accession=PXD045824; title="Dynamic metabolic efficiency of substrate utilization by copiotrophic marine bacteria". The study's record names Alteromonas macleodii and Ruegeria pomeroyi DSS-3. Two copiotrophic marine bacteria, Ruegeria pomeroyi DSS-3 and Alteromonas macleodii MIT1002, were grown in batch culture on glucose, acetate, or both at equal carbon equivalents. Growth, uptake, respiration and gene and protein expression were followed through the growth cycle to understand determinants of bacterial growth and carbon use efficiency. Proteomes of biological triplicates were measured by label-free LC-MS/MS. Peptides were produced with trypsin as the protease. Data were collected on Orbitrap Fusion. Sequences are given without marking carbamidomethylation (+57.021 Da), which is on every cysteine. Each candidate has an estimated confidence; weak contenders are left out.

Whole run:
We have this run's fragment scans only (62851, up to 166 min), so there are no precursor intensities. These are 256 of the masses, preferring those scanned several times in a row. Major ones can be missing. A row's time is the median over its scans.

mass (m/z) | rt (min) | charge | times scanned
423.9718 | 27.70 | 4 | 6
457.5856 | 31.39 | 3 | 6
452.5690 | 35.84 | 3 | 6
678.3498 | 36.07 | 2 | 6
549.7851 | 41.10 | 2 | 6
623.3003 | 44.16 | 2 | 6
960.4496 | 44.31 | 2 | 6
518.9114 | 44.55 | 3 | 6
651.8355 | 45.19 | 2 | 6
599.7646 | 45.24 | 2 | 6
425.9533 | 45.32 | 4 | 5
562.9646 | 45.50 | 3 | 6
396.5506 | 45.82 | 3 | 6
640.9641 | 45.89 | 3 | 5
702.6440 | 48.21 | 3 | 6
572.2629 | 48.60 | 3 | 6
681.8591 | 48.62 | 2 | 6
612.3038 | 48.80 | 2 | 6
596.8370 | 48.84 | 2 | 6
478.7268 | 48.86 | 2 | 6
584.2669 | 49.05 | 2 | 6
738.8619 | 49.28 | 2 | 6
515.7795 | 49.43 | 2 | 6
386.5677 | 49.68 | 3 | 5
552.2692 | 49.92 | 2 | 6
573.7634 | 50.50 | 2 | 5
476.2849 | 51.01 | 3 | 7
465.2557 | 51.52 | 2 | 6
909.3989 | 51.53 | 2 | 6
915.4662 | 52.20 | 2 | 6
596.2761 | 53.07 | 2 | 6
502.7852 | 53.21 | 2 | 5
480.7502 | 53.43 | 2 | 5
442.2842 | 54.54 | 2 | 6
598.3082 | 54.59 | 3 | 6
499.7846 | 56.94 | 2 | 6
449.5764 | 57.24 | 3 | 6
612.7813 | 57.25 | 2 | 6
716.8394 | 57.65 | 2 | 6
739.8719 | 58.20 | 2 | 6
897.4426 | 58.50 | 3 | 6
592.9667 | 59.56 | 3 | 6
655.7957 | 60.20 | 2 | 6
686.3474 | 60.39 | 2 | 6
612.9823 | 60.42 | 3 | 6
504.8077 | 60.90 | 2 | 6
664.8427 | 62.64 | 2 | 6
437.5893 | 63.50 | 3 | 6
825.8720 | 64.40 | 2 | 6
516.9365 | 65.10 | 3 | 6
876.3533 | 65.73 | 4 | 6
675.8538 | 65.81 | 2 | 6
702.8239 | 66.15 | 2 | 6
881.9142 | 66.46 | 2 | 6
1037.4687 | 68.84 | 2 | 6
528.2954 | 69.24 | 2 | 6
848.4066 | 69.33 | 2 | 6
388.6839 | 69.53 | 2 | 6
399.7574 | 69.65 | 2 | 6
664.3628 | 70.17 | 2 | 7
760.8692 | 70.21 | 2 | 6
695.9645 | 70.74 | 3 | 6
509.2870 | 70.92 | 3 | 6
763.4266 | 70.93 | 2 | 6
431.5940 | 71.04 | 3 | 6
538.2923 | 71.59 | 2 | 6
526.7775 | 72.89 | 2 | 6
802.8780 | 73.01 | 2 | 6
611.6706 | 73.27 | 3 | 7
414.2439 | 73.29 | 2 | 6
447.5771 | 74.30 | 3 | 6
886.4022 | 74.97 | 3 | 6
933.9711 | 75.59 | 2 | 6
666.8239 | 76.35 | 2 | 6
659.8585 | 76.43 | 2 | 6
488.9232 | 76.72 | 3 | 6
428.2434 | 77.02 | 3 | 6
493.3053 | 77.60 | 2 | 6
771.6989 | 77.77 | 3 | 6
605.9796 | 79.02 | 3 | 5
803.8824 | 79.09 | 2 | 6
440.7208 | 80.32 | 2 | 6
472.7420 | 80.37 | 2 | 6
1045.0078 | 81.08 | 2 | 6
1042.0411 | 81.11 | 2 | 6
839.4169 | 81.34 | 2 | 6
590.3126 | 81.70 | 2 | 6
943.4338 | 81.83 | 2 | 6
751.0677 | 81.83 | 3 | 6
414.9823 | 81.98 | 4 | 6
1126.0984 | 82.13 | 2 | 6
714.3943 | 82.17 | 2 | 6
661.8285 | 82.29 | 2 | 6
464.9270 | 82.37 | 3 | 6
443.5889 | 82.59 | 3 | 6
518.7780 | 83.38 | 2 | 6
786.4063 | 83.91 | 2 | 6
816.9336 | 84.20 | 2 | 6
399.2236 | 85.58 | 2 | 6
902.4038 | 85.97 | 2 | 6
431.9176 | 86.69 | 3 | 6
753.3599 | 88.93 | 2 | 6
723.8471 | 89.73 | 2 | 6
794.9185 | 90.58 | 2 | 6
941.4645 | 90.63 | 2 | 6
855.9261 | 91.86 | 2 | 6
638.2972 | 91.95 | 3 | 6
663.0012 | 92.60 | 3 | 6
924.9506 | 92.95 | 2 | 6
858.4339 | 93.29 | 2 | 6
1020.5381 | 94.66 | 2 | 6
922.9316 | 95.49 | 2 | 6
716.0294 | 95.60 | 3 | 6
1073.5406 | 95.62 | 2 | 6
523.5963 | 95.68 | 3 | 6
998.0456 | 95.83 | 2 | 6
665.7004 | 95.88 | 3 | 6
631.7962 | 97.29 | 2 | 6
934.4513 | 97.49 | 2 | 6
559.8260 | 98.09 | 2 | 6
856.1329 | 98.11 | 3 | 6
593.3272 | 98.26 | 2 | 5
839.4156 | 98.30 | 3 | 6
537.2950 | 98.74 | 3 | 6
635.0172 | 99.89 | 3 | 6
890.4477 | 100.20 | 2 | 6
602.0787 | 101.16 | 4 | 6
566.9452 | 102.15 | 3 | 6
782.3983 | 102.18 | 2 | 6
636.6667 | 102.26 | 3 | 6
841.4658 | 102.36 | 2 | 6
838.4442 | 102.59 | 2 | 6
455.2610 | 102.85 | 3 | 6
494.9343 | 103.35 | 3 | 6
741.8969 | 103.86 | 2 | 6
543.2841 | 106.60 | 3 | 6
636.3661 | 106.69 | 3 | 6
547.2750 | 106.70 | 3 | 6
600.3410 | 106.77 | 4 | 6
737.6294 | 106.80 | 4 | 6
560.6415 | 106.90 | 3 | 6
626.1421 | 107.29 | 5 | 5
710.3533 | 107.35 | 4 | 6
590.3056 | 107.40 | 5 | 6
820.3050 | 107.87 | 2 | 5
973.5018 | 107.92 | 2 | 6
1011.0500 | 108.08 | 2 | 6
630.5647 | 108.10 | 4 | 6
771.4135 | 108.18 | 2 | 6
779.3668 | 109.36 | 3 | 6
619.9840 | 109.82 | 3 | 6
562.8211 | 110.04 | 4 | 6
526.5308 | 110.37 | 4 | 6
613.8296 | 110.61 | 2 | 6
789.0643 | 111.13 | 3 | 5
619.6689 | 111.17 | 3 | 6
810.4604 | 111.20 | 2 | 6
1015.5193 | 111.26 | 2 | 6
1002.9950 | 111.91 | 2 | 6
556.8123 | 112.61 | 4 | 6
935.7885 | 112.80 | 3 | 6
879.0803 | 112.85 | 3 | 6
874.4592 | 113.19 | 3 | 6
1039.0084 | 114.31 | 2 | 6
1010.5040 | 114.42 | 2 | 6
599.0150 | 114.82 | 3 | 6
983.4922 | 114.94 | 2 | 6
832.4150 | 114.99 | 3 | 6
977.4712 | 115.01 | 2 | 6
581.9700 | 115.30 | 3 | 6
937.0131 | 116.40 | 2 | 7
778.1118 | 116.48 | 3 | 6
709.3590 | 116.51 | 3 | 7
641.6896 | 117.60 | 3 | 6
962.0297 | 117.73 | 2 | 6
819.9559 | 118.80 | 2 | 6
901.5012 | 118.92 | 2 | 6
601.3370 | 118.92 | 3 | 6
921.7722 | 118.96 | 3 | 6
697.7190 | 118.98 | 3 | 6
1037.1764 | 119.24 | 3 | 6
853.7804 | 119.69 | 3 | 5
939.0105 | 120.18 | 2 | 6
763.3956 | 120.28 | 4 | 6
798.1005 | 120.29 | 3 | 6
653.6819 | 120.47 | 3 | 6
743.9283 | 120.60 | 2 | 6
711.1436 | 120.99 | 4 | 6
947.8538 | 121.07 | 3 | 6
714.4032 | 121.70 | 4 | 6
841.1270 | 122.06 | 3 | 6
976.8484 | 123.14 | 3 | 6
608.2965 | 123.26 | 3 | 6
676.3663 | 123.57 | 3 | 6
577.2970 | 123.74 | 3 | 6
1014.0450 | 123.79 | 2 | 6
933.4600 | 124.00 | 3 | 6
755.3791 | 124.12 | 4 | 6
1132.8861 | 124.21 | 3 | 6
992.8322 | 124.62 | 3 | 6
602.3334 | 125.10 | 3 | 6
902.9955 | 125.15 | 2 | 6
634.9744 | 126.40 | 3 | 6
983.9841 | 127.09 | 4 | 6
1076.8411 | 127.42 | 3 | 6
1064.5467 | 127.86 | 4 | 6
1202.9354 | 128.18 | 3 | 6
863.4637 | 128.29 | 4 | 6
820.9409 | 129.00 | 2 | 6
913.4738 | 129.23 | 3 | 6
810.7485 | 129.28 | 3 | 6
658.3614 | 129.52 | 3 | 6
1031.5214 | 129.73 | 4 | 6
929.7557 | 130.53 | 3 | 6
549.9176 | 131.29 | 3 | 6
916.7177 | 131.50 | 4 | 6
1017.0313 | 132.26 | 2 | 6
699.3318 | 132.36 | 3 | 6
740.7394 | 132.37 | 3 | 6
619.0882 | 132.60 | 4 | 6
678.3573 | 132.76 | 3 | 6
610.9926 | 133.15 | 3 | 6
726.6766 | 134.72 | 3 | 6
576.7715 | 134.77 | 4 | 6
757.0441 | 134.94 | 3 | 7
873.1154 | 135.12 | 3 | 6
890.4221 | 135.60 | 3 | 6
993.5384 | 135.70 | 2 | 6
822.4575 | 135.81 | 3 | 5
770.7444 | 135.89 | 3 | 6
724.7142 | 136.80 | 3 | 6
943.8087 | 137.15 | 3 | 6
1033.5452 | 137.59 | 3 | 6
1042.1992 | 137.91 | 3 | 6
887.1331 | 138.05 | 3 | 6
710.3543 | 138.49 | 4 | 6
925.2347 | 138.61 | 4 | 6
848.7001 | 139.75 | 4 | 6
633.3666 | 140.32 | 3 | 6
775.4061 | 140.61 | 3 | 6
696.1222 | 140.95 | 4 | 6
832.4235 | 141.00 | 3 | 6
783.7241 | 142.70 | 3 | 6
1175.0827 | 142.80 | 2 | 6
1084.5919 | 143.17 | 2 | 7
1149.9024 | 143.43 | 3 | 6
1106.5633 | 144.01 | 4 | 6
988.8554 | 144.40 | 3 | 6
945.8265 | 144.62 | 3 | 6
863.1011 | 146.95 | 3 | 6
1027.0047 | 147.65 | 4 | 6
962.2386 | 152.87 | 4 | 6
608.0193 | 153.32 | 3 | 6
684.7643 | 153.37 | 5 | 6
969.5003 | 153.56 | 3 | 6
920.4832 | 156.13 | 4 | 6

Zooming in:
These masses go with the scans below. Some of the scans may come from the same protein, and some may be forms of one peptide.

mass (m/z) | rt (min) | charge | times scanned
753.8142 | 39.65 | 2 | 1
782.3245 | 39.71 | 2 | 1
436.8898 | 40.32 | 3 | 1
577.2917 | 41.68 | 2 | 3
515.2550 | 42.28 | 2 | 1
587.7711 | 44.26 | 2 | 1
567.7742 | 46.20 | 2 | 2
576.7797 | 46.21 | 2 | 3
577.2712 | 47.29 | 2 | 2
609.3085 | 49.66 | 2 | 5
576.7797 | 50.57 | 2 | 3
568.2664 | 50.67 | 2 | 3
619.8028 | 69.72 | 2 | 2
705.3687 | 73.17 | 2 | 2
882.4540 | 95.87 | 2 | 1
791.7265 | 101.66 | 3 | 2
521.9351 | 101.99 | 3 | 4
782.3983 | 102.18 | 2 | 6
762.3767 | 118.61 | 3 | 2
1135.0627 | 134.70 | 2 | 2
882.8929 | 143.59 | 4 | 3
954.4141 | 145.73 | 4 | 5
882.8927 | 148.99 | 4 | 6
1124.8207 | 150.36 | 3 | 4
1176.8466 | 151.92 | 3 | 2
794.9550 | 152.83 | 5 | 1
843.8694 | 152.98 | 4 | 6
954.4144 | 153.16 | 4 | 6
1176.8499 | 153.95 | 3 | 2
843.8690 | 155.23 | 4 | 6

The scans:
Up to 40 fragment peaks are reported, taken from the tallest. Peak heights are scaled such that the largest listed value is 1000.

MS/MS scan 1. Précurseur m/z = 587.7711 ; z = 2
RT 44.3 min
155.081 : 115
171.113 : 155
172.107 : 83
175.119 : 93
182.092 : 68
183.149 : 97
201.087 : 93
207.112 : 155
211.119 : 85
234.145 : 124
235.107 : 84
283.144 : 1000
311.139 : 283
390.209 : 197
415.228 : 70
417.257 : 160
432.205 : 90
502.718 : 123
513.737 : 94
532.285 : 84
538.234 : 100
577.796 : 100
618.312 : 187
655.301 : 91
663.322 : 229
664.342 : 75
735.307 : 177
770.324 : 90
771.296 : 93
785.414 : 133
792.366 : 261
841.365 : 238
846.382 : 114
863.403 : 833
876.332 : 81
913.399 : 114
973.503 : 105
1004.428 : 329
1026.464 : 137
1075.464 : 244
Peak annotations: b2 at 171.113, y2 at 234.145, y9++ at 502.718, y10++ at 538.234, y6 at 655.301, y7 at 770.324, b7 at 771.296, y8 at 841.365, y9 at 1004.428, y10 at 1075.464
Sequence: VAYADNDGISK plus a sodium ion in place of a proton (+21.982 Da), site not determined 90%
Source protein: Outer membrane porin (SPO3430, Q5LMY2)
Further peaks fit a co-eluting peptide: FYAEMDRNK (2+), giving b2 at 311.139, y3 at 417.257, y4 at 532.285, y5 at 663.322, y6 at 792.366, y7 at 863.403, y8 at 1026.464

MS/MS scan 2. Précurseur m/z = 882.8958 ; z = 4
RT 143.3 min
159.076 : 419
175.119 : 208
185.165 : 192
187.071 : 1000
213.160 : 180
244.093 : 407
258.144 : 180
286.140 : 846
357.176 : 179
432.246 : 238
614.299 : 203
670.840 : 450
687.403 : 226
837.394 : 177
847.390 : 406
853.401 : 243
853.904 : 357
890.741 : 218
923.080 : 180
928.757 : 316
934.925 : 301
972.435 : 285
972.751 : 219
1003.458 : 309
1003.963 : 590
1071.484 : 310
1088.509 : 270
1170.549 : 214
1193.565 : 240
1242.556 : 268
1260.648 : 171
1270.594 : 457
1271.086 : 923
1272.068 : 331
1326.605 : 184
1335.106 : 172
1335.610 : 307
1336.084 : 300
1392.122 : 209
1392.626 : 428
Peak annotations: a2 at 159.076, y1 at 175.119, b2 at 187.071, internal-NE at 244.093, a3 at 258.144, b3 at 286.140, b4 at 357.176, y12++ at 614.299, y13++ at 670.840, y24+++ at 847.390, y16++ at 853.401, y16++ isotope at 853.904, y17++ at 934.925, y18++ at 1003.458, y18++ isotope at 1003.963, y20++ at 1088.509, y11 at 1170.549, y24++ at 1270.594, y24++ isotope at 1271.086, y25-NH3++ at 1326.605, y25++ at 1335.106, y25++ isotope at 1335.610, y26++ at 1392.122, y26++ isotope at 1392.626
Sequence: DAVAGSNMNEGGSYGIHYSYDLGGGASFEAGYRR 90%
Source protein: Outer membrane porin (SPO3430, Q5LMY2)

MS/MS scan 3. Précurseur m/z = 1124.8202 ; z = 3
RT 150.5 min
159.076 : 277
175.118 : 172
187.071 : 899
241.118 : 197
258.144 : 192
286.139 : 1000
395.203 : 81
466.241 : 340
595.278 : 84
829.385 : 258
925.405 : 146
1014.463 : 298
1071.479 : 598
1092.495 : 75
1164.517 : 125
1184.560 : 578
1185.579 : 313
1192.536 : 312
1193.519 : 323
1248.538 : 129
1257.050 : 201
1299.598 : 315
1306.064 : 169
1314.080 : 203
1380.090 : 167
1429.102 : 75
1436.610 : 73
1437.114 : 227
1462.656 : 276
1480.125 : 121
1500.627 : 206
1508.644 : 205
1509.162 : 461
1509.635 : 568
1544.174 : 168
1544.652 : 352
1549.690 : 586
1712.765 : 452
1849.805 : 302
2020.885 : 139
Relative to scan 2, this peptide measures about 156.12 Da lighter. The peaks in common include that scan's b2, b3 and y1. Shifted by that mass, divided by the ion's charge: that scan's y18++ to 925.405 (y17++ here), y24++ to 1192.536 (y23++ here), y25++ to 1257.050 (y24++ here), y26++ to 1314.080 (y25++ here).
Peak annotations: a2 at 159.076, y1 at 175.118, b2 at 187.071, a3 at 258.144, b3 at 286.139, y3 at 395.203, y4 at 466.241, y5 at 595.278, y7 at 829.385, y17++ at 925.405, y10 at 1014.463, y11 at 1071.479, y12 at 1184.560, y23++ at 1192.536, y24-NH3++ at 1248.538, y24++ at 1257.050, y13 at 1299.598, y25++ at 1314.080, y27++ at 1436.610, y27++ isotope at 1437.114, y14 at 1462.656, y28++ at 1480.125, y29++ at 1508.644, b31-NH3++ at 1509.635, y30++ at 1544.174, y15 at 1549.690, y16 at 1712.765, y17 at 1849.805
Sequence: DAVAGSNMNEGGSYGIHYSYDLGGGASFEAGYR 99%
Source protein: Outer membrane porin (SPO3430, Q5LMY2)

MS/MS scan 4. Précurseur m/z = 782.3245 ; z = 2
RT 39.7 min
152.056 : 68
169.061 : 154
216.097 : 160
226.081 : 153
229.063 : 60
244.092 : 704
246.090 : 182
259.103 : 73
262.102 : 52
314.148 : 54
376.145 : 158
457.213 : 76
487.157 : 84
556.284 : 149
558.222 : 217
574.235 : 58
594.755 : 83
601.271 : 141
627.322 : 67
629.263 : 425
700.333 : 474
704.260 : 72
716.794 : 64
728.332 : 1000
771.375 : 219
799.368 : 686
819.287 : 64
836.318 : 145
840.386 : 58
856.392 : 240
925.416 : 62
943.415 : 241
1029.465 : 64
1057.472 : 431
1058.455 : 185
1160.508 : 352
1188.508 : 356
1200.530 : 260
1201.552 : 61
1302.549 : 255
Peak annotations: internal-AGS at 216.097, y3-H2O at 244.092, internal-NM at 246.090, a3 at 259.103, y3 at 262.102, y4 at 376.145, internal-NRDA at 457.213, b5 at 558.222, b12++ at 594.755, a6 at 601.271, b6 at 629.263, a7 at 700.333, b7 at 728.332, a8 at 771.375, b8 at 799.368, y9-NH3 at 819.287, y9 at 836.318, b9 at 856.392, b10-H2O at 925.416, b10 at 943.415, a11 at 1029.465, b11 at 1057.472, a12 at 1160.508, b12 at 1188.508, b13 at 1302.549
Sequence: GDNRDAVAGSNMNEGG 99%
Source protein: Outer membrane porin (SPO3430, Q5LMY2)

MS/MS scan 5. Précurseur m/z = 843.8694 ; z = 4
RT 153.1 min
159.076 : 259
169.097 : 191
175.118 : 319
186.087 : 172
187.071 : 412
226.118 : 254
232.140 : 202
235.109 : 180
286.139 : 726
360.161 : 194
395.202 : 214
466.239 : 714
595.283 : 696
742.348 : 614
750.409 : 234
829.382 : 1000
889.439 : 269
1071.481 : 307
The same neutral mass as scan 3, at another charge, but 3 min later. The peaks in common include scan 3's b2, b3, y1, y3, y4, y5, y7 and y11.
Peak annotations: a2 at 159.076, y1 at 175.118, internal-GGA at 186.087, b2 at 187.071, internal-SF at 235.109, b3 at 286.139, y3 at 395.202, y4 at 466.239, y5 at 595.283, y6 at 742.348, y7 at 829.382, y11 at 1071.481
Sequence: DAVAGSNMNEGGSYGIHYSYDLGGGASFEAGYR 90%
Source protein: Outer membrane porin (SPO3430, Q5LMY2)

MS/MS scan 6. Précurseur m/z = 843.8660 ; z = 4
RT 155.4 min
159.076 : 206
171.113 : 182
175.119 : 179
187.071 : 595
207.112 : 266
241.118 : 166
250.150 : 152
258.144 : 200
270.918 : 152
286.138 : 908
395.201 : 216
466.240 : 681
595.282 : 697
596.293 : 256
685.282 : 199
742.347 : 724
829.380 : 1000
The same neutral mass as scan 3, in a different charge state, but 5 min later. Recurring here: scan 3's b2, b3, y1, y3, y4, y5 and y7.
Peak annotations: a2 at 159.076, internal-AV at 171.113, y1 at 175.119, b2 at 187.071, a3 at 258.144, b3 at 286.138, y3 at 395.201, y4 at 466.240, y5 at 595.282, y6 at 742.347, y7 at 829.380
Sequence: DAVAGSNMNEGGSYGIHYSYDLGGGASFEAGYR 90%
Source protein: Outer membrane porin (SPO3430, Q5LMY2)

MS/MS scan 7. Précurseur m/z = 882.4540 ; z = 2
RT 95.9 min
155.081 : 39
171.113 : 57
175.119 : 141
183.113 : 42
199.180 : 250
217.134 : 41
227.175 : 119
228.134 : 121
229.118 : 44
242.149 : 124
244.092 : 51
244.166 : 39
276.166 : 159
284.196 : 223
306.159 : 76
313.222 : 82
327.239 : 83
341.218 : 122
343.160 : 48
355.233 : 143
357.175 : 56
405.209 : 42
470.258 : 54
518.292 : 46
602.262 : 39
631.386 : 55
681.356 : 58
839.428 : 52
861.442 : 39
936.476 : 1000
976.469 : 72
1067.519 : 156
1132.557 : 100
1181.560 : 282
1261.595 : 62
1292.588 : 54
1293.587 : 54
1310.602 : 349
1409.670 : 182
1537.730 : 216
Peak annotations: internal-PG at 155.081, internal-IG at 171.113, y1 at 175.119, a2 at 199.180, b2 at 227.175, internal-GAV at 228.134, internal-VE at 229.118, internal-IGA at 242.149, internal-EN at 244.092, y2 at 276.166, b3 at 284.196, a4 at 327.239, internal-IGAV at 341.218, internal-VEN at 343.160, b4 at 355.233, internal-GAVE at 357.175, y3 at 405.209, y4 at 518.292, y5 at 681.356, y7 at 839.428, y8 at 936.476, y9 at 1067.519, y10 at 1181.560, y11-H2O at 1292.588, y11-NH3 at 1293.587, y11 at 1310.602, y12 at 1409.670, y14 at 1537.730
Sequence: IIGAVENMPGTYLETR 99%
Source protein: Outer membrane porin (SPO3430, Q5LMY2)

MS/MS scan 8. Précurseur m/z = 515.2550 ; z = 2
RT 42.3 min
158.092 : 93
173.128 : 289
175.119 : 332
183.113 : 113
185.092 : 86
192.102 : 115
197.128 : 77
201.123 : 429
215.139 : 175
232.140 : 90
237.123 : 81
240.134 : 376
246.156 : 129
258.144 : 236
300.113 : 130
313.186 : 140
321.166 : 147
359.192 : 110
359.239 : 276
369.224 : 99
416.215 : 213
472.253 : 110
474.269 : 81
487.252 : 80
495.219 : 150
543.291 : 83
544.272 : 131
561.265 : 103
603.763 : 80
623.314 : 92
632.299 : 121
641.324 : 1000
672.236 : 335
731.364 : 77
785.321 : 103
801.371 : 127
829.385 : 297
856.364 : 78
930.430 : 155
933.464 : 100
Peak annotations: a2 at 173.128, b2-H2O at 183.113, b2 at 201.123, b3-H2O at 240.134, b3 at 258.144, y7++ at 321.166, y3 at 359.192, y4 at 416.215, y5 at 487.252, internal-PGAGPD at 495.219, y6 at 544.272, y7-H2O at 623.314, y7 at 641.324, y9 at 829.385, y10 at 930.430
Sequence: VTGMPGAGPDK 99%
Source protein: Isoquinoline 1-oxidoreductase, beta subunit, putative (SPO2827, Q5LPM1)

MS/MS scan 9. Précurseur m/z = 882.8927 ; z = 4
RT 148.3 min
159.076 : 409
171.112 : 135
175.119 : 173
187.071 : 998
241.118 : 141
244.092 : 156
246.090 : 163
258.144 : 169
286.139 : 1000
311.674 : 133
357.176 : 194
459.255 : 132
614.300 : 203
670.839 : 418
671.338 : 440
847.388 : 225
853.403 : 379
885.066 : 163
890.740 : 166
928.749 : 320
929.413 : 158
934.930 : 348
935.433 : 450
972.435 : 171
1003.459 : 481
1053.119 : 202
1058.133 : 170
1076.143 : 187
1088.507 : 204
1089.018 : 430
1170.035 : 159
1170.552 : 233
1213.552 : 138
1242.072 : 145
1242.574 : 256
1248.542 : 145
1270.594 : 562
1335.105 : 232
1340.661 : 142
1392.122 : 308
The same precursor as scan 2, but 5 min later. The peaks in common include scan 2's y16++, y17++, y18++, y20++, y24++, y24+++, y25++ and y26++.
Peak annotations: a2 at 159.076, internal-AV at 171.112, y1 at 175.119, b2 at 187.071, internal-NE at 244.092, internal-NM at 246.090, a3 at 258.144, b3 at 286.139, y5++ at 311.674, b4 at 357.176, y12++ at 614.300, y13++ at 670.839, y13++ isotope at 671.338, y24+++ at 847.388, y16++ at 853.403, y17++ at 934.930, y17++ isotope at 935.433, y18++ at 1003.459, y30+++ at 1058.133, y20++ at 1088.507, y20++ isotope at 1089.018, y21++ at 1170.035, y11 at 1170.552, y22++ at 1213.552, y23++ at 1242.072, y23++ isotope at 1242.574, y24++ at 1270.594, y25++ at 1335.105, y13 at 1340.661, y26++ at 1392.122
Sequence: DAVAGSNMNEGGSYGIHYSYDLGGGASFEAGYRR 99%
Source protein: Outer membrane porin (SPO3430, Q5LMY2)

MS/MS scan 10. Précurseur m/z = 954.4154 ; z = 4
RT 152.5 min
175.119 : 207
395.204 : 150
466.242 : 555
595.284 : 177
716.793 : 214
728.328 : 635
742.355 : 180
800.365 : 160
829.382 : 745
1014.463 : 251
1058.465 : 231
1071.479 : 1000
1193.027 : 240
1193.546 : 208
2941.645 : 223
Relative to scan 5, this peptide measures about 442.18 Da heavier. Shared peaks include scan 5's y1, y3, y4, y5, y6, y7 and y11. Shifted by that mass: scan 5's b3 to 728.328 (b7 here).
Peak annotations: y1 at 175.119, y3 at 395.204, y4 at 466.242, y5 at 595.284, b7 at 728.328, y6 at 742.355, y7 at 829.382, y10 at 1014.463, y11 at 1071.479
Sequence: GDNRDAVAGSNMNEGGSYGIHYSYDLGGGASFEAGYR 90%
Source protein: Outer membrane porin (SPO3430, Q5LMY2)

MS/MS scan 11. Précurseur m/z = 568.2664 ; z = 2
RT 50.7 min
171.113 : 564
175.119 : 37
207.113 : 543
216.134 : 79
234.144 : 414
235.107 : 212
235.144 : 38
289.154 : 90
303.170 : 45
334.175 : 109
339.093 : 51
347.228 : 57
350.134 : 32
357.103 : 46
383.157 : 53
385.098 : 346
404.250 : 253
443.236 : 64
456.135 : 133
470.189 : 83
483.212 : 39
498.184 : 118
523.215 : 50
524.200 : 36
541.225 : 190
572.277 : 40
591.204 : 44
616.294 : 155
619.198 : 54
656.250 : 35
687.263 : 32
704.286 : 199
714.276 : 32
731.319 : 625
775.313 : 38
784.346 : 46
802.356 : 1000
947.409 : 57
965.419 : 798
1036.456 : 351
Relative to scan 1, this peptide measures about 39.01 Da lighter. Recurring here: scan 1's b2 and y2. Moved by the same mass, divided by the ion's charge: that scan's y6 to 616.294, y7 to 731.319, y8 to 802.356, y9 to 965.419, y9++ to 483.212.
Peak annotations: b2 at 171.113, internal-AY-CO at 207.113, y2-H2O at 216.134, y2 at 234.144, internal-AY at 235.107, b3 at 334.175, y3 at 347.228, internal-YAD at 350.134, internal-N[Ammonia-loss]DGI at 383.157, internal-DN[Ammonia-loss]DG at 385.098, y4 at 404.250, y9++ at 483.212, y6 at 616.294, b7-H2O at 714.276, y7 at 731.319, y8-H2O at 784.346, y8 at 802.356, y9-H2O at 947.409, y9 at 965.419, y10 at 1036.456
Sequence: VAYADN[Ammonia-loss]DGISK 75%
Source protein: Outer membrane porin (SPO3430, Q5LMY2), if the peptide is right

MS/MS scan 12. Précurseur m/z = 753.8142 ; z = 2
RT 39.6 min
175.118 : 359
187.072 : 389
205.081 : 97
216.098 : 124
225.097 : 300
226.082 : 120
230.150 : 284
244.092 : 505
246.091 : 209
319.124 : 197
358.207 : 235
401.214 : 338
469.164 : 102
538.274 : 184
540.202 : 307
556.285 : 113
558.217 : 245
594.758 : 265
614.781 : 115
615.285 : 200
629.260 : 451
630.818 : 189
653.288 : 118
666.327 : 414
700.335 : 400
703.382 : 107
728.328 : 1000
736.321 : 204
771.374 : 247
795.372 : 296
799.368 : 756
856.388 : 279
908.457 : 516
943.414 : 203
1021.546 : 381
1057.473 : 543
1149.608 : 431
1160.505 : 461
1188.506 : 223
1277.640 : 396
Compared with scan 4, this peptide measures about 57.02 Da lighter. Recurring here: that scan's b6, b7, b8, b9, b10, b11, b12 and b12++. Moved by the same mass: scan 4's y3 to 205.081 (y2 here), y4 to 319.124 (y3 here).
Peak annotations: y2-H2O at 187.072, y2 at 205.081, internal-AGS at 216.098, y3 at 319.124, b5 at 558.217, b12++ at 594.758, b6 at 629.260, a7 at 700.335, b7 at 728.328, a8 at 771.374, b8 at 799.368, b9 at 856.388, b10 at 943.414, b11 at 1057.473, a12 at 1160.505, b12 at 1188.506
Sequence: GDNRDAVAGSNMNEG 99%
Source protein: Outer membrane porin (SPO3430, Q5LMY2)

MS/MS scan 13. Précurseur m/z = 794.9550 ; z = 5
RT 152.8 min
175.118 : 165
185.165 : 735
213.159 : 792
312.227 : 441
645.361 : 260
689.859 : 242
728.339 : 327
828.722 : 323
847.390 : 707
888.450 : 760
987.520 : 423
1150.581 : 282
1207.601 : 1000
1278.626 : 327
Against scan 2, this peptide measures about 442.18 Da heavier. The peaks in common include that scan's y1 and y24+++. Moved by the same mass: scan 2's b3 to 728.339 (b7 here).
Peak annotations: y1 at 175.118, b7 at 728.339, y24+++ at 847.390
Sequence: GDNRDAVAGSNMNEGGSYGIHYSYDLGGGASFEAGYRR 60%
Source protein: Outer membrane porin (SPO3430, Q5LMY2), if the peptide is right
Further peaks fit a co-eluting peptide: LVVAGYVDQGGSGIVR (2+), giving b2 at 213.159, b3 at 312.227, y9 at 888.450, y10 at 987.520, y11 at 1150.581, y12 at 1207.601

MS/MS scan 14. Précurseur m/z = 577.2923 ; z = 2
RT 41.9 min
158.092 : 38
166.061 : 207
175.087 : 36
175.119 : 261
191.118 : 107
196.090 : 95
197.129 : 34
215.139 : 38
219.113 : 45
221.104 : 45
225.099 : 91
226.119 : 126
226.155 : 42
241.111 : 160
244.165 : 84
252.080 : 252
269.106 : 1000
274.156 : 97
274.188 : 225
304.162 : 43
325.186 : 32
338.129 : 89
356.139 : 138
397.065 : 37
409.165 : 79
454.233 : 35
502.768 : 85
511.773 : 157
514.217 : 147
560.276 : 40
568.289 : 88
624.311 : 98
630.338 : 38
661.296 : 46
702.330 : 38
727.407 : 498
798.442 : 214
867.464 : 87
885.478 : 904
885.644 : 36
Peak annotations: y1-NH3 at 158.092, y1 at 175.119, internal-HS at 225.099, internal-PQ at 226.119, a2 at 241.111, b2 at 269.106, y2 at 274.188, internal-PQV at 325.186, b3-H2O at 338.129, b3 at 356.139, b4-H2O at 409.165, y9-H2O++ at 502.768, y9++ at 511.773, parent-H2O++ at 568.289, y6 at 727.407, y7 at 798.442, y8-H2O at 867.464, y8 at 885.478
Sequence: MHSAPQVEVR 99%
Source protein: Isoquinoline 1-oxidoreductase, beta subunit, putative (SPO2827, Q5LPM1)

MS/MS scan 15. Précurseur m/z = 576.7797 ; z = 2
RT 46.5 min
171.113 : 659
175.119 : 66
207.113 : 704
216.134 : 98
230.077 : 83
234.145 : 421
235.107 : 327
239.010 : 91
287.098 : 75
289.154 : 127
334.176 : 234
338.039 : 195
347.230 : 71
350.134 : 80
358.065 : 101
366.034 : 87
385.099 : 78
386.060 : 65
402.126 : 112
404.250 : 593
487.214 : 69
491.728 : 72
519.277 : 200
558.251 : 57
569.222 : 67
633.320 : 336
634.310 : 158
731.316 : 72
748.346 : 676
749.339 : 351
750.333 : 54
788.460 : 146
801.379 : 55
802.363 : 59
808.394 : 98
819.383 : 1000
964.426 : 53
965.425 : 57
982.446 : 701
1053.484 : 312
Against scan 1, the neutral mass is about 21.98 Da lighter. Shared peaks include that scan's b2 and y2. Moved by the same mass, divided by the ion's charge: scan 1's y6 to 633.320, y7 to 748.346, y8 to 819.383, y9 to 982.446, y9++ to 491.728.
Peak annotations: b2 at 171.113, internal-AY-CO at 207.113, y2-H2O at 216.134, internal-DN at 230.077, y2 at 234.145, internal-AY at 235.107, internal-NDG at 287.098, b3 at 334.176, y3 at 347.230, internal-YAD at 350.134, internal-DNDG at 402.126, y4 at 404.250, y9++ at 491.728, y5 at 519.277, y6 at 633.320, y7-NH3 at 731.316, y7 at 748.346, y8-H2O at 801.379, y8-NH3 at 802.363, y8 at 819.383, y9-NH3 at 965.425, y9 at 982.446, y10 at 1053.484
Sequence: VAYADNDGISK 99%
Source protein: Outer membrane porin (SPO3430, Q5LMY2)

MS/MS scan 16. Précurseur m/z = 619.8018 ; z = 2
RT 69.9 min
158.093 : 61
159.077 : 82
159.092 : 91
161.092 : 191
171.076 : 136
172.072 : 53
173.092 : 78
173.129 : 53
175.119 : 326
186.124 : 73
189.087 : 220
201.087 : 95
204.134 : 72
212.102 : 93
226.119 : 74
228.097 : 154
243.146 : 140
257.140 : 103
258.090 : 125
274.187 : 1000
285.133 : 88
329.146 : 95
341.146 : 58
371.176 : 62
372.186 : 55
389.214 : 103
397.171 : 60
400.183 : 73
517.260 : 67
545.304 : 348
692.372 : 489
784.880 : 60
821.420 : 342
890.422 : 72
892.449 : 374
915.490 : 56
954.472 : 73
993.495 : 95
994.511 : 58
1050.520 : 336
Peak annotations: y1-NH3 at 158.093, internal-TG at 159.077, a2 at 161.092, b2-H2O at 171.076, internal-TA at 173.092, y1 at 175.119, b2 at 189.087, internal-AE at 201.087, b3-H2O at 228.097, y2 at 274.187, b4-H2O at 329.146, y3-NH3 at 372.186, y3 at 389.214, b5-H2O at 400.183, y5 at 545.304, y6 at 692.372, y7 at 821.420, y8 at 892.449, y9 at 993.495, y10 at 1050.520
Sequence: STGTAEFGVDVR 99%
Source protein: Isoquinoline 1-oxidoreductase, beta subunit, putative (SPO2827, Q5LPM1)

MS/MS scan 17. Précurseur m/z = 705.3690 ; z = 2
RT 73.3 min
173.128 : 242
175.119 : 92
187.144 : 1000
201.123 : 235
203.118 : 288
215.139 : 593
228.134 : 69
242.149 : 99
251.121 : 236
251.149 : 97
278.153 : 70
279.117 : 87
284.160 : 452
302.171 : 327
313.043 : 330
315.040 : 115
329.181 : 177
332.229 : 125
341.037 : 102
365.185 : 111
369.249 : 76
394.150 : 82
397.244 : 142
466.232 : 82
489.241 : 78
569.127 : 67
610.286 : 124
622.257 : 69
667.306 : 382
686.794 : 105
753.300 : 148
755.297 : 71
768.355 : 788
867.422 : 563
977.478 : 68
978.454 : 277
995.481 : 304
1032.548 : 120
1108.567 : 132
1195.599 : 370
Peak annotations: internal-LS-CO at 173.128, a2 at 187.144, internal-LS at 201.123, b2 at 215.139, internal-QV at 228.134, internal-LQ at 242.149, y2 at 278.153, b3-H2O at 284.160, b3 at 302.171, internal-SLQ at 329.181, y3 at 365.185, b4-H2O at 397.244, y4 at 466.232, y10-H2O++ at 489.241, y6 at 610.286, y7 at 667.306, y8 at 768.355, y9 at 867.422, y10-H2O at 977.478, y10-NH3 at 978.454, y10 at 995.481, y11 at 1108.567, y12 at 1195.599
Sequence: TLSLQVTGGSTSMK 99%
Source protein: Isoquinoline 1-oxidoreductase, beta subunit, putative (SPO2827, Q5LPM1)

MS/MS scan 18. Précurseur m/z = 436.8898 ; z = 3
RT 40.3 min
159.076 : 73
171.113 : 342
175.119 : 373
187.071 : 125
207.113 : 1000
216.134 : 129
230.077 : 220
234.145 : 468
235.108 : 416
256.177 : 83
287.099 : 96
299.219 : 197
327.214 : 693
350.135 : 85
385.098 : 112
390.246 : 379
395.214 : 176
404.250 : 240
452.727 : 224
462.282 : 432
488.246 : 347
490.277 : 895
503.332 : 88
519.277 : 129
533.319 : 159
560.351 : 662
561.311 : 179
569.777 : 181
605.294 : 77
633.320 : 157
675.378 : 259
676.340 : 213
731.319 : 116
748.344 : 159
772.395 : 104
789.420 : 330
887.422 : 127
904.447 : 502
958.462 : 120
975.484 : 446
Peak annotations: no ion series assigned
Sequence: unknown

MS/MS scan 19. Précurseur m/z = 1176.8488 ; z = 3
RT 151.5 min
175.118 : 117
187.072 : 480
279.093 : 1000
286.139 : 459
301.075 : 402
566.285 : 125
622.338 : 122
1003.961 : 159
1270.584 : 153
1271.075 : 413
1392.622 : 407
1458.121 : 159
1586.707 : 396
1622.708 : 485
The same neutral mass as scan 9, at another charge, but 3 min later. Shared peaks include scan 9's b2, b3, y1 and y24++.
Peak annotations: y1 at 175.118, b2 at 187.072, b3 at 286.139, y5 at 622.338, y24++ at 1270.584, y24++ isotope at 1271.075, y30++ at 1586.707
Sequence: DAVAGSNMNEGGSYGIHYSYDLGGGASFEAGYRR 60%
Source protein: Outer membrane porin (SPO3430, Q5LMY2), if the peptide is right

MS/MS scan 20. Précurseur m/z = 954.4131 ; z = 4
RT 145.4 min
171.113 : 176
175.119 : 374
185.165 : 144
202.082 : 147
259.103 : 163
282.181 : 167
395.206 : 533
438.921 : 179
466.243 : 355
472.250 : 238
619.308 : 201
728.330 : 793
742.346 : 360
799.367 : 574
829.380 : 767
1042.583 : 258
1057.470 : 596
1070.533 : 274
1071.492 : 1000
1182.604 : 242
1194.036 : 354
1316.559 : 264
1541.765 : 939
The same precursor as scan 10, but 7 min earlier. Recurring here: scan 10's b7, y1, y3, y4, y6, y7 and y11.
Peak annotations: internal-AV at 171.113, y1 at 175.119, internal-SN at 202.082, a3 at 259.103, y3 at 395.206, y4 at 466.243, b7 at 728.330, y6 at 742.346, b8 at 799.367, y7 at 829.380, b11 at 1057.470, y11 at 1071.492
Sequence: GDNRDAVAGSNMNEGGSYGIHYSYDLGGGASFEAGYR 90%
Source protein: Outer membrane porin (SPO3430, Q5LMY2)

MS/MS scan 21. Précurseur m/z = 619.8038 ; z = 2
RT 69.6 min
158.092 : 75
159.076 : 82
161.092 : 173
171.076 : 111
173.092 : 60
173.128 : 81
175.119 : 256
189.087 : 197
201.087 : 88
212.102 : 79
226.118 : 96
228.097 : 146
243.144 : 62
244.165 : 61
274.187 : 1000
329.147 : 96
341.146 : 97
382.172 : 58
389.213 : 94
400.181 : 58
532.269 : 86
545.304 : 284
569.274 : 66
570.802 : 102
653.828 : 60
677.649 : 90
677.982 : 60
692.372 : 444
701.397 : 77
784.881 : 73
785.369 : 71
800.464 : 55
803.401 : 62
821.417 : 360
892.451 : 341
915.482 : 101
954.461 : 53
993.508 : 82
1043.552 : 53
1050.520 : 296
Same precursor as scan 16 and at about the same time. Recurring here: scan 16's y2, y3, y5, y6, y7, y8, y9 and y10.
Peak annotations: y1-NH3 at 158.092, internal-TG at 159.076, a2 at 161.092, b2-H2O at 171.076, internal-TA at 173.092, y1 at 175.119, b2 at 189.087, internal-AE at 201.087, b3-H2O at 228.097, y2 at 274.187, b4-H2O at 329.147, y3 at 389.213, b5-H2O at 400.181, y5 at 545.304, y6 at 692.372, y7-H2O at 803.401, y7 at 821.417, y8 at 892.451, y9 at 993.508, y10 at 1050.520
Sequence: STGTAEFGVDVR 99%
Source protein: Isoquinoline 1-oxidoreductase, beta subunit, putative (SPO2827, Q5LPM1)

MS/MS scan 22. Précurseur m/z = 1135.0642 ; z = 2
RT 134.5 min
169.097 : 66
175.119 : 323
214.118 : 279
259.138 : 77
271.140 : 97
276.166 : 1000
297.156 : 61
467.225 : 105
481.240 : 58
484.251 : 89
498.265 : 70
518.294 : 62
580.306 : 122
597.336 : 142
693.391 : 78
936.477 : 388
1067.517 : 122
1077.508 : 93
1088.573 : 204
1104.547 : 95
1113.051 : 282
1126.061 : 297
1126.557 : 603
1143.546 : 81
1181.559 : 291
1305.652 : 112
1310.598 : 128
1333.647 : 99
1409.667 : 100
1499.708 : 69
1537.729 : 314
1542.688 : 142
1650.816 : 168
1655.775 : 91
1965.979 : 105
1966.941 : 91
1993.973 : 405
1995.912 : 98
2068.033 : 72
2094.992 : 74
Peak annotations: no ion series assigned
Sequence: unassigned

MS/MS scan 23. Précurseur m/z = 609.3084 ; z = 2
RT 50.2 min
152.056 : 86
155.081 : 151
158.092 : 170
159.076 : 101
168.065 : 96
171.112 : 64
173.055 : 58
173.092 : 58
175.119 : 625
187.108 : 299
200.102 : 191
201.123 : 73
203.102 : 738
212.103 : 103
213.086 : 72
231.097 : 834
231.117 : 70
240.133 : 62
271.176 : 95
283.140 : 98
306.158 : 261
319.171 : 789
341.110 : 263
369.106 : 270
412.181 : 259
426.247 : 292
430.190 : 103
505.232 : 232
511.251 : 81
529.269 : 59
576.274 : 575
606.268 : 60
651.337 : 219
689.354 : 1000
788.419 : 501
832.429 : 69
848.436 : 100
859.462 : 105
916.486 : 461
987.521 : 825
Peak annotations: y1-NH3 at 158.092, internal-AV at 171.112, internal-DG at 173.055, y1 at 175.119, internal-AGA at 200.102, a2 at 203.102, b2-H2O at 213.086, b2 at 231.097, y3 at 319.171, b5-H2O at 412.181, b5 at 430.190, y5 at 505.232, b6-H2O at 511.251, b6 at 529.269, y6 at 576.274, y7 at 689.354, y8 at 788.419, y9 at 859.462, y10 at 916.486, y11 at 987.521
Sequence: TEAGAVIAADGSR 99%
Source protein: Isoquinoline 1-oxidoreductase, beta subunit, putative (SPO2827, Q5LPM1)

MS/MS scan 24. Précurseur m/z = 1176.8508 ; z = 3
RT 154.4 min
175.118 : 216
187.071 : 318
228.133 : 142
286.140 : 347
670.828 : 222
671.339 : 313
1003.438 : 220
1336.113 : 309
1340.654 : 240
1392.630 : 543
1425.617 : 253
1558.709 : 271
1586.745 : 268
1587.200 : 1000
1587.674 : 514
Same neutral mass as scan 9, in a different charge state, but 6 min later. The peaks in common include that scan's b2, b3, y1, y13 and y13++.
Peak annotations: y1 at 175.118, b2 at 187.071, internal-VAG at 228.133, b3 at 286.140, y13++ at 670.828, y13 at 1340.654
Sequence: DAVAGSNMNEGGSYGIHYSYDLGGGASFEAGYRR 60%
Source protein: Outer membrane porin (SPO3430, Q5LMY2), if the peptide is right

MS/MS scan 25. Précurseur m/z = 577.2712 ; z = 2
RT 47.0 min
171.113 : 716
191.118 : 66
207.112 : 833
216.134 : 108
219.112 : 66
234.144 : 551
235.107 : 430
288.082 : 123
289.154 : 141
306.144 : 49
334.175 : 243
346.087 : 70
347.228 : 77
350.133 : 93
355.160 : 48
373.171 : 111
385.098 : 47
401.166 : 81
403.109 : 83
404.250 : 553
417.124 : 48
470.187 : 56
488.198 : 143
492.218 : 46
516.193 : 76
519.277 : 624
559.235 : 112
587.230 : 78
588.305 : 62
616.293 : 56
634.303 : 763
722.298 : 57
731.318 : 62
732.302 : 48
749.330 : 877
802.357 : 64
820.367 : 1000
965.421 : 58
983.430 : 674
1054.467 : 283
Compared with scan 15, this peptide measures about 0.98 Da heavier. Shared peaks include that scan's b2, b3, y2, y3, y4 and y5. Moved by the same mass, divided by the ion's charge: scan 15's y6 to 634.303, y7 to 749.330, y8 to 820.367, y9 to 983.430, y9++ to 492.218.
Peak annotations: b2 at 171.113, internal-AY-CO at 207.112, y2-H2O at 216.134, y2 at 234.144, internal-AY at 235.107, internal-N[Deamidated]DG at 288.082, internal-AYA at 306.144, b3 at 334.175, internal-DN[Deamidated]D at 346.087, y3 at 347.228, internal-YAD at 350.133, internal-DGIS at 373.171, internal-N[Deamidated]DGI at 401.166, internal-DN[Deamidated]DG at 403.109, y4 at 404.250, internal-ADN[Deamidated]D at 417.124, y9++ at 492.218, y5 at 519.277, y6-H2O at 616.293, y6 at 634.303, y7-H2O at 731.318, y7-NH3 at 732.302, y7 at 749.330, y8-H2O at 802.357, y8 at 820.367, y9-H2O at 965.421, y9 at 983.430, y10 at 1054.467
Sequence: VAYADN[Deamidated]DGISK 99%
Source protein: Outer membrane porin (SPO3430, Q5LMY2)

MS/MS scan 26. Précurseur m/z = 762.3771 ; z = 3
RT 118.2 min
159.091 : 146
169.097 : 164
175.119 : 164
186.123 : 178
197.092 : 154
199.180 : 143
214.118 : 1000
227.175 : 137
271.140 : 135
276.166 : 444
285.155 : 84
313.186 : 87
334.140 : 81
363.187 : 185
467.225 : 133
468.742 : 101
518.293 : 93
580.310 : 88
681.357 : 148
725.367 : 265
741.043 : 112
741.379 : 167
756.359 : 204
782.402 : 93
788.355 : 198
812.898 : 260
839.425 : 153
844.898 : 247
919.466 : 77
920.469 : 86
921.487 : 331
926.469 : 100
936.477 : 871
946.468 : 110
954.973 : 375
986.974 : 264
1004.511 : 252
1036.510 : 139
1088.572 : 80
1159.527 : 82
Compared with scan 7, this peptide measures about 521.22 Da heavier. The peaks in common include scan 7's y1, y2, y4, y5, y7 and y8.
Peak annotations: y1 at 175.119, a2 at 186.123, b2-NH3 at 197.092, internal-II-CO at 199.180, b2 at 214.118, internal-II at 227.175, internal-NVG at 271.140, y2 at 276.166, internal-GNI at 285.155, b3 at 313.186, b5-NH3 at 467.225, y8++ at 468.742, y4 at 518.293, b6-NH3 at 580.310, y5 at 681.357, parent-CH4SO+++ at 741.043, parent-CH4SO+++ isotope at 741.379, y14-CH4SO++ at 756.359, y6 at 782.402, y14++ at 788.355, y15-CH4SO++ at 812.898, y7 at 839.425, y15++ at 844.898, y8 at 936.477, y18-CH4SO++ at 954.973, y18++ at 986.974, y19-CH4SO++ at 1004.511, y19++ at 1036.510, b11 at 1088.572
Sequence: VNVGNIIGAVENM[Oxidation]PGTYLETR, carrying a sodium ion in place of a proton (+21.982 Da) at an undetermined site 90%
Source protein: Outer membrane porin (SPO3430, Q5LMY2)

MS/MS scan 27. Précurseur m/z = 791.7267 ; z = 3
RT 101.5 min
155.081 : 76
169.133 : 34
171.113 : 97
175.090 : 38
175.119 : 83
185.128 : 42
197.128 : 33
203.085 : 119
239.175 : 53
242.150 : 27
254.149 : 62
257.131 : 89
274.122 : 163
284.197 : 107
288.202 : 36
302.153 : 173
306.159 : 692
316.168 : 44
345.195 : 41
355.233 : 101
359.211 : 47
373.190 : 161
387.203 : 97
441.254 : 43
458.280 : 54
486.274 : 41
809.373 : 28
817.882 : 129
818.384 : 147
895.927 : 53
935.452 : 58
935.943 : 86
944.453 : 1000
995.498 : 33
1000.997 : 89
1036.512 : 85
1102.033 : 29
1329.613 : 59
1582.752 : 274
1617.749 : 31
Peak annotations: internal-PG at 155.081, internal-VP-CO at 169.133, b2 at 171.113, internal-AM-CO at 175.090, y1 at 175.119, internal-AL at 185.128, internal-VP at 197.128, internal-AM at 203.085, internal-PGV at 254.149, internal-AMA at 274.122, b3 at 302.153, y2 at 306.159, internal-MAL at 316.168, a4 at 345.195, b4 at 373.190, internal-AMAL at 387.203, a5 at 458.280, b5 at 486.274, y13-NH3++ at 809.373, y13++ at 817.882, y13++ isotope at 818.384, y15++ at 895.927, y16-H2O++ at 935.452, y16-NH3++ at 935.943, y16++ at 944.453, y17++ at 1000.997, y18++ at 1036.512, y19++ at 1102.033
Sequence: VAMALPGVPVQTTWSREEDMR 90%
Source protein: Isoquinoline 1-oxidoreductase, beta subunit, putative (SPO2827, Q5LPM1)

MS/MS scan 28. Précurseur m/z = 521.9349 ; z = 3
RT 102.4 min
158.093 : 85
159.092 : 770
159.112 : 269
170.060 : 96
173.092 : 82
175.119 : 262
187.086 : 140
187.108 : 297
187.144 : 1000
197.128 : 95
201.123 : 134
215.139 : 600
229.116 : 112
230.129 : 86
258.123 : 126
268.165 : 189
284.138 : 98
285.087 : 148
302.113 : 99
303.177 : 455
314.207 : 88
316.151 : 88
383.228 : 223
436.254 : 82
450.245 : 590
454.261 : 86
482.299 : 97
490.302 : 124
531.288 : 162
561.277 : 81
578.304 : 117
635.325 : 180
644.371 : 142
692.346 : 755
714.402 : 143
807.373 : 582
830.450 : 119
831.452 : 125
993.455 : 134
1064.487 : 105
Peak annotations: y1-NH3 at 158.093, imm. W at 159.092, internal-VS-CO at 159.112, y1 at 175.119, internal-VS at 187.108, a2 at 187.144, b2-H2O at 197.128, b2 at 215.139, internal-AW-CO at 230.129, internal-AW at 258.123, internal-WD at 302.113, y3 at 303.177, b3 at 314.207, b4-H2O at 383.228, y4 at 450.245, b5-H2O at 482.299, y5-NH3 at 561.277, y5 at 578.304, y6 at 635.325, y7 at 692.346, y8 at 807.373, y9 at 993.455, y10 at 1064.487
Sequence: TLVSVAWDGGQFGAR 99%
Source protein: Outer membrane porin (SPO3430, Q5LMY2)

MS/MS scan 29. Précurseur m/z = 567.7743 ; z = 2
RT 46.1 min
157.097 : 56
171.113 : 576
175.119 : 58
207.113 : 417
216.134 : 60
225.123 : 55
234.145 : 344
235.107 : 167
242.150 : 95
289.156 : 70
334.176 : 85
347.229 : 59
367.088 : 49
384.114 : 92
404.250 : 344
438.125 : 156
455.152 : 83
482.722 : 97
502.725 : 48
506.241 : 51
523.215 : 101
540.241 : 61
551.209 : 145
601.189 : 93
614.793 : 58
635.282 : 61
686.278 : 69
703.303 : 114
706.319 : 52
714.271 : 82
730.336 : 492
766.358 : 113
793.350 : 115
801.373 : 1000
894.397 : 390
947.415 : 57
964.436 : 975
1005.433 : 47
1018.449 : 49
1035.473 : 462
Peak annotations: b2 at 171.113, internal-AY-CO at 207.113, y2-H2O at 216.134, y2 at 234.145, internal-AY at 235.107, b3 at 334.176, y3 at 347.229, internal-DND[Dehydrated]G at 384.114, y4 at 404.250, y9++ at 482.722, b7-NH3 at 714.271, y7 at 730.336, y8 at 801.373, y9-NH3 at 947.415, y9 at 964.436, y10-NH3 at 1018.449, y10 at 1035.473
Sequence: VAYADND[Dehydrated]GISK 45%; alternatively VAYAD[Dehydrated]NDGISK 40%
Source protein: Outer membrane porin (SPO3430, Q5LMY2)

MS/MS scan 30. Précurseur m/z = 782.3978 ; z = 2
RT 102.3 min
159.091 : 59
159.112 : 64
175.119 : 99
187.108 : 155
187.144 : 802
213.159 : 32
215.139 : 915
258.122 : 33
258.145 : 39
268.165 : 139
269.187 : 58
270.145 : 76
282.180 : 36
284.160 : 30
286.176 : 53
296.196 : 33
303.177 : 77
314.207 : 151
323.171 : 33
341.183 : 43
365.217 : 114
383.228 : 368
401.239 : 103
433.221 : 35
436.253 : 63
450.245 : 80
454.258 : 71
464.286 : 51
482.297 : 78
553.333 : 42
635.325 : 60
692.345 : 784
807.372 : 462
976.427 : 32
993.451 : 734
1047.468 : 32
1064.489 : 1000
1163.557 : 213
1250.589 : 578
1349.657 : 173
The same neutral mass as scan 28, in a different charge state and at about the same time. The peaks in common include that scan's y1, y3, y4, y6, y7, y8, y9 and y10.
Peak annotations: imm. W at 159.091, internal-VS-CO at 159.112, y1 at 175.119, internal-VS at 187.108, a2 at 187.144, internal-LV at 213.159, b2 at 215.139, internal-AW at 258.122, internal-SVA at 258.145, internal-VSV-H2O at 268.165, internal-VSV at 286.176, b3-H2O at 296.196, y3 at 303.177, b3 at 314.207, b4-H2O at 383.228, b4 at 401.239, y4-NH3 at 433.221, y4 at 450.245, b5-H2O at 482.297, b6-H2O at 553.333, y6 at 635.325, y7 at 692.345, y8 at 807.372, y9-NH3 at 976.427, y9 at 993.451, y10-NH3 at 1047.468, y10 at 1064.489, y11 at 1163.557, y12 at 1250.589, y13 at 1349.657
Sequence: TLVSVAWDGGQFGAR 99%
Source protein: Outer membrane porin (SPO3430, Q5LMY2)

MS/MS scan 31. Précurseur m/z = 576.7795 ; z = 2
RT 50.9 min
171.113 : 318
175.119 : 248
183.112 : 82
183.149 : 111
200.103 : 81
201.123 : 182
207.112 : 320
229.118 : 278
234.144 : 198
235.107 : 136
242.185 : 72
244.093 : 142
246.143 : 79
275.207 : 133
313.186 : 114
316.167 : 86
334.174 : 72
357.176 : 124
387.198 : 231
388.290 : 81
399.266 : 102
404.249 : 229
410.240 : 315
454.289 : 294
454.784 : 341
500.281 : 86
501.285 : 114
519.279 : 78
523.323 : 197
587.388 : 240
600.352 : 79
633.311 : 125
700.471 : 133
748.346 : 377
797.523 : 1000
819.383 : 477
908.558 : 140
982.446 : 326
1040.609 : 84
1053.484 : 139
The same precursor as scan 15, but 4 min later. Shared peaks include scan 15's b3, y2, y4, y5, y7, y8, y9 and y10.
Peak annotations: b2 at 171.113, y2 at 234.144, b3-H2O at 316.167, b3 at 334.174, b4-H2O at 387.198, y4 at 404.249, y5 at 519.279, y7 at 748.346, y8 at 819.383, y9 at 982.446, y10 at 1053.484
Sequence: VAYADNDGISK 99%
Source protein: Outer membrane porin (SPO3430, Q5LMY2)
Further peaks fit a co-eluting peptide: LDQPIAQIKK (2+), giving b2 at 229.118, y2 at 275.207, b3 at 357.176, y3 at 388.290, y5 at 587.388, y6 at 700.471, y7 at 797.523, y9 at 1040.609

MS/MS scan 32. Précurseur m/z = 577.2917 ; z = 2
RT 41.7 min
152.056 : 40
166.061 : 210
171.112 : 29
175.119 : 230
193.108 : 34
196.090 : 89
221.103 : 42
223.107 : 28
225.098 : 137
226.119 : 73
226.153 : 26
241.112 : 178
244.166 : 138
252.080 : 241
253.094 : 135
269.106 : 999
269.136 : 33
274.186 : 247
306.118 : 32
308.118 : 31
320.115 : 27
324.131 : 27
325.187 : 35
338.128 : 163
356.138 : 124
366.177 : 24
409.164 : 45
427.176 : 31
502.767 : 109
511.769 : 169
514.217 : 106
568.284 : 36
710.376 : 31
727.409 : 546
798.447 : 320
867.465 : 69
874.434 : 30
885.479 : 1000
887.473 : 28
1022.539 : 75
The same precursor as scan 14 and at about the same time. Shared peaks include scan 14's b2, b3, y1, y2, y6, y7, y8 and y9++.
Peak annotations: y1 at 175.119, internal-HS at 225.098, internal-PQ at 226.119, a2 at 241.112, b2 at 269.106, y2 at 274.186, internal-PQV at 325.187, b3-H2O at 338.128, b3 at 356.138, b4-H2O at 409.164, b4 at 427.176, y9-H2O++ at 502.767, y9++ at 511.769, parent-H2O++ at 568.284, y6-NH3 at 710.376, y6 at 727.409, y7 at 798.447, y8-H2O at 867.465, y8 at 885.479, y9 at 1022.539
Sequence: MHSAPQVEVR 99%
Source protein: Isoquinoline 1-oxidoreductase, beta subunit, putative (SPO2827, Q5LPM1)

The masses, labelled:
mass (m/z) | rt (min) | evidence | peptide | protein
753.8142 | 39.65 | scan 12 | GDNRDAVAGSNMNEG | Outer membrane porin (Q5LMY2)
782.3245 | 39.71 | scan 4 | GDNRDAVAGSNMNEGG | Outer membrane porin (Q5LMY2)
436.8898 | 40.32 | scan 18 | unknown | -
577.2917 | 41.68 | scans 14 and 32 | MHSAPQVEVR | Isoquinoline 1-oxidoreductase, beta subunit, putative (Q5LPM1)
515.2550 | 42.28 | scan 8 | VTGMPGAGPDK | Isoquinoline 1-oxidoreductase, beta subunit, putative (Q5LPM1)
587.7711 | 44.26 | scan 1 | VAYADNDGISK with a sodium ion in place of a proton (+21.982 Da) (unlocalised) | Outer membrane porin (Q5LMY2)
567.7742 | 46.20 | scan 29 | VAYADND[Dehydrated]GISK (site uncertain) | Outer membrane porin (Q5LMY2)
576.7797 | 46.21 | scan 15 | VAYADNDGISK | Outer membrane porin (Q5LMY2)
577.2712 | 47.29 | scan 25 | VAYADN[Deamidated]DGISK | Outer membrane porin (Q5LMY2)
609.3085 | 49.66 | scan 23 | TEAGAVIAADGSR | Isoquinoline 1-oxidoreductase, beta subunit, putative (Q5LPM1)
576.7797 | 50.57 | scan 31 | VAYADNDGISK | Outer membrane porin (Q5LMY2)
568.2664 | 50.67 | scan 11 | VAYADN[Ammonia-loss]DGISK (uncertain) | Outer membrane porin (Q5LMY2), if the peptide is right
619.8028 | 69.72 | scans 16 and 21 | STGTAEFGVDVR | Isoquinoline 1-oxidoreductase, beta subunit, putative (Q5LPM1)
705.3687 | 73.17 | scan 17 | TLSLQVTGGSTSMK | Isoquinoline 1-oxidoreductase, beta subunit, putative (Q5LPM1)
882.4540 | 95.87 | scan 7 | IIGAVENMPGTYLETR | Outer membrane porin (Q5LMY2)
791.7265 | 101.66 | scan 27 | VAMALPGVPVQTTWSREEDMR | Isoquinoline 1-oxidoreductase, beta subunit, putative (Q5LPM1)
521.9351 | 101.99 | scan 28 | TLVSVAWDGGQFGAR | Outer membrane porin (Q5LMY2)
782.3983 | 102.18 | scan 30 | TLVSVAWDGGQFGAR | Outer membrane porin (Q5LMY2)
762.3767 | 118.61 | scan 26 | VNVGNIIGAVENM[Oxidation]PGTYLETR + a sodium ion in place of a proton (+21.982 Da) (site open) | Outer membrane porin (Q5LMY2)
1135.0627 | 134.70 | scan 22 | unknown | -
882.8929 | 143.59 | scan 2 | DAVAGSNMNEGGSYGIHYSYDLGGGASFEAGYRR | Outer membrane porin (Q5LMY2)
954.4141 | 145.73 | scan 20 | GDNRDAVAGSNMNEGGSYGIHYSYDLGGGASFEAGYR | Outer membrane porin (Q5LMY2)
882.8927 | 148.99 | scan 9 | DAVAGSNMNEGGSYGIHYSYDLGGGASFEAGYRR | Outer membrane porin (Q5LMY2)
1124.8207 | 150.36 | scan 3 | DAVAGSNMNEGGSYGIHYSYDLGGGASFEAGYR | Outer membrane porin (Q5LMY2)
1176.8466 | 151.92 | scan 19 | DAVAGSNMNEGGSYGIHYSYDLGGGASFEAGYRR (uncertain) | Outer membrane porin (Q5LMY2), if the peptide is right
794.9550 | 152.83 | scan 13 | GDNRDAVAGSNMNEGGSYGIHYSYDLGGGASFEAGYRR (uncertain) | Outer membrane porin (Q5LMY2), if the peptide is right
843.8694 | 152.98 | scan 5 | DAVAGSNMNEGGSYGIHYSYDLGGGASFEAGYR | Outer membrane porin (Q5LMY2)
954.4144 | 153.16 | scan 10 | GDNRDAVAGSNMNEGGSYGIHYSYDLGGGASFEAGYR | Outer membrane porin (Q5LMY2)
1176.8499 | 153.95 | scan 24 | DAVAGSNMNEGGSYGIHYSYDLGGGASFEAGYRR (uncertain) | Outer membrane porin (Q5LMY2), if the peptide is right
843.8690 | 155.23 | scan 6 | DAVAGSNMNEGGSYGIHYSYDLGGGASFEAGYR | Outer membrane porin (Q5LMY2)

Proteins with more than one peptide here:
- Scans 1, 2, 3, 4, 5, 6, 7, 9, 10, 12, 15, 20, 25, 26, 28, 29, 30 and 31: 9 peptides of Outer membrane porin (SPO3430, Q5LMY2). These scans cover residues 111-131, 224-249 and 284-321 of its 337 residues. Scans 11, 13, 19 and 24 may belong here too.
- Scans 8, 14, 16, 17, 21, 23, 27 and 32: 6 peptides of Isoquinoline 1-oxidoreductase, beta subunit, putative (SPO2827, Q5LPM1). These scans cover residues 135-148, 182-194, 236-247, 436-456, 497-507 and 689-698 of its 746 residues.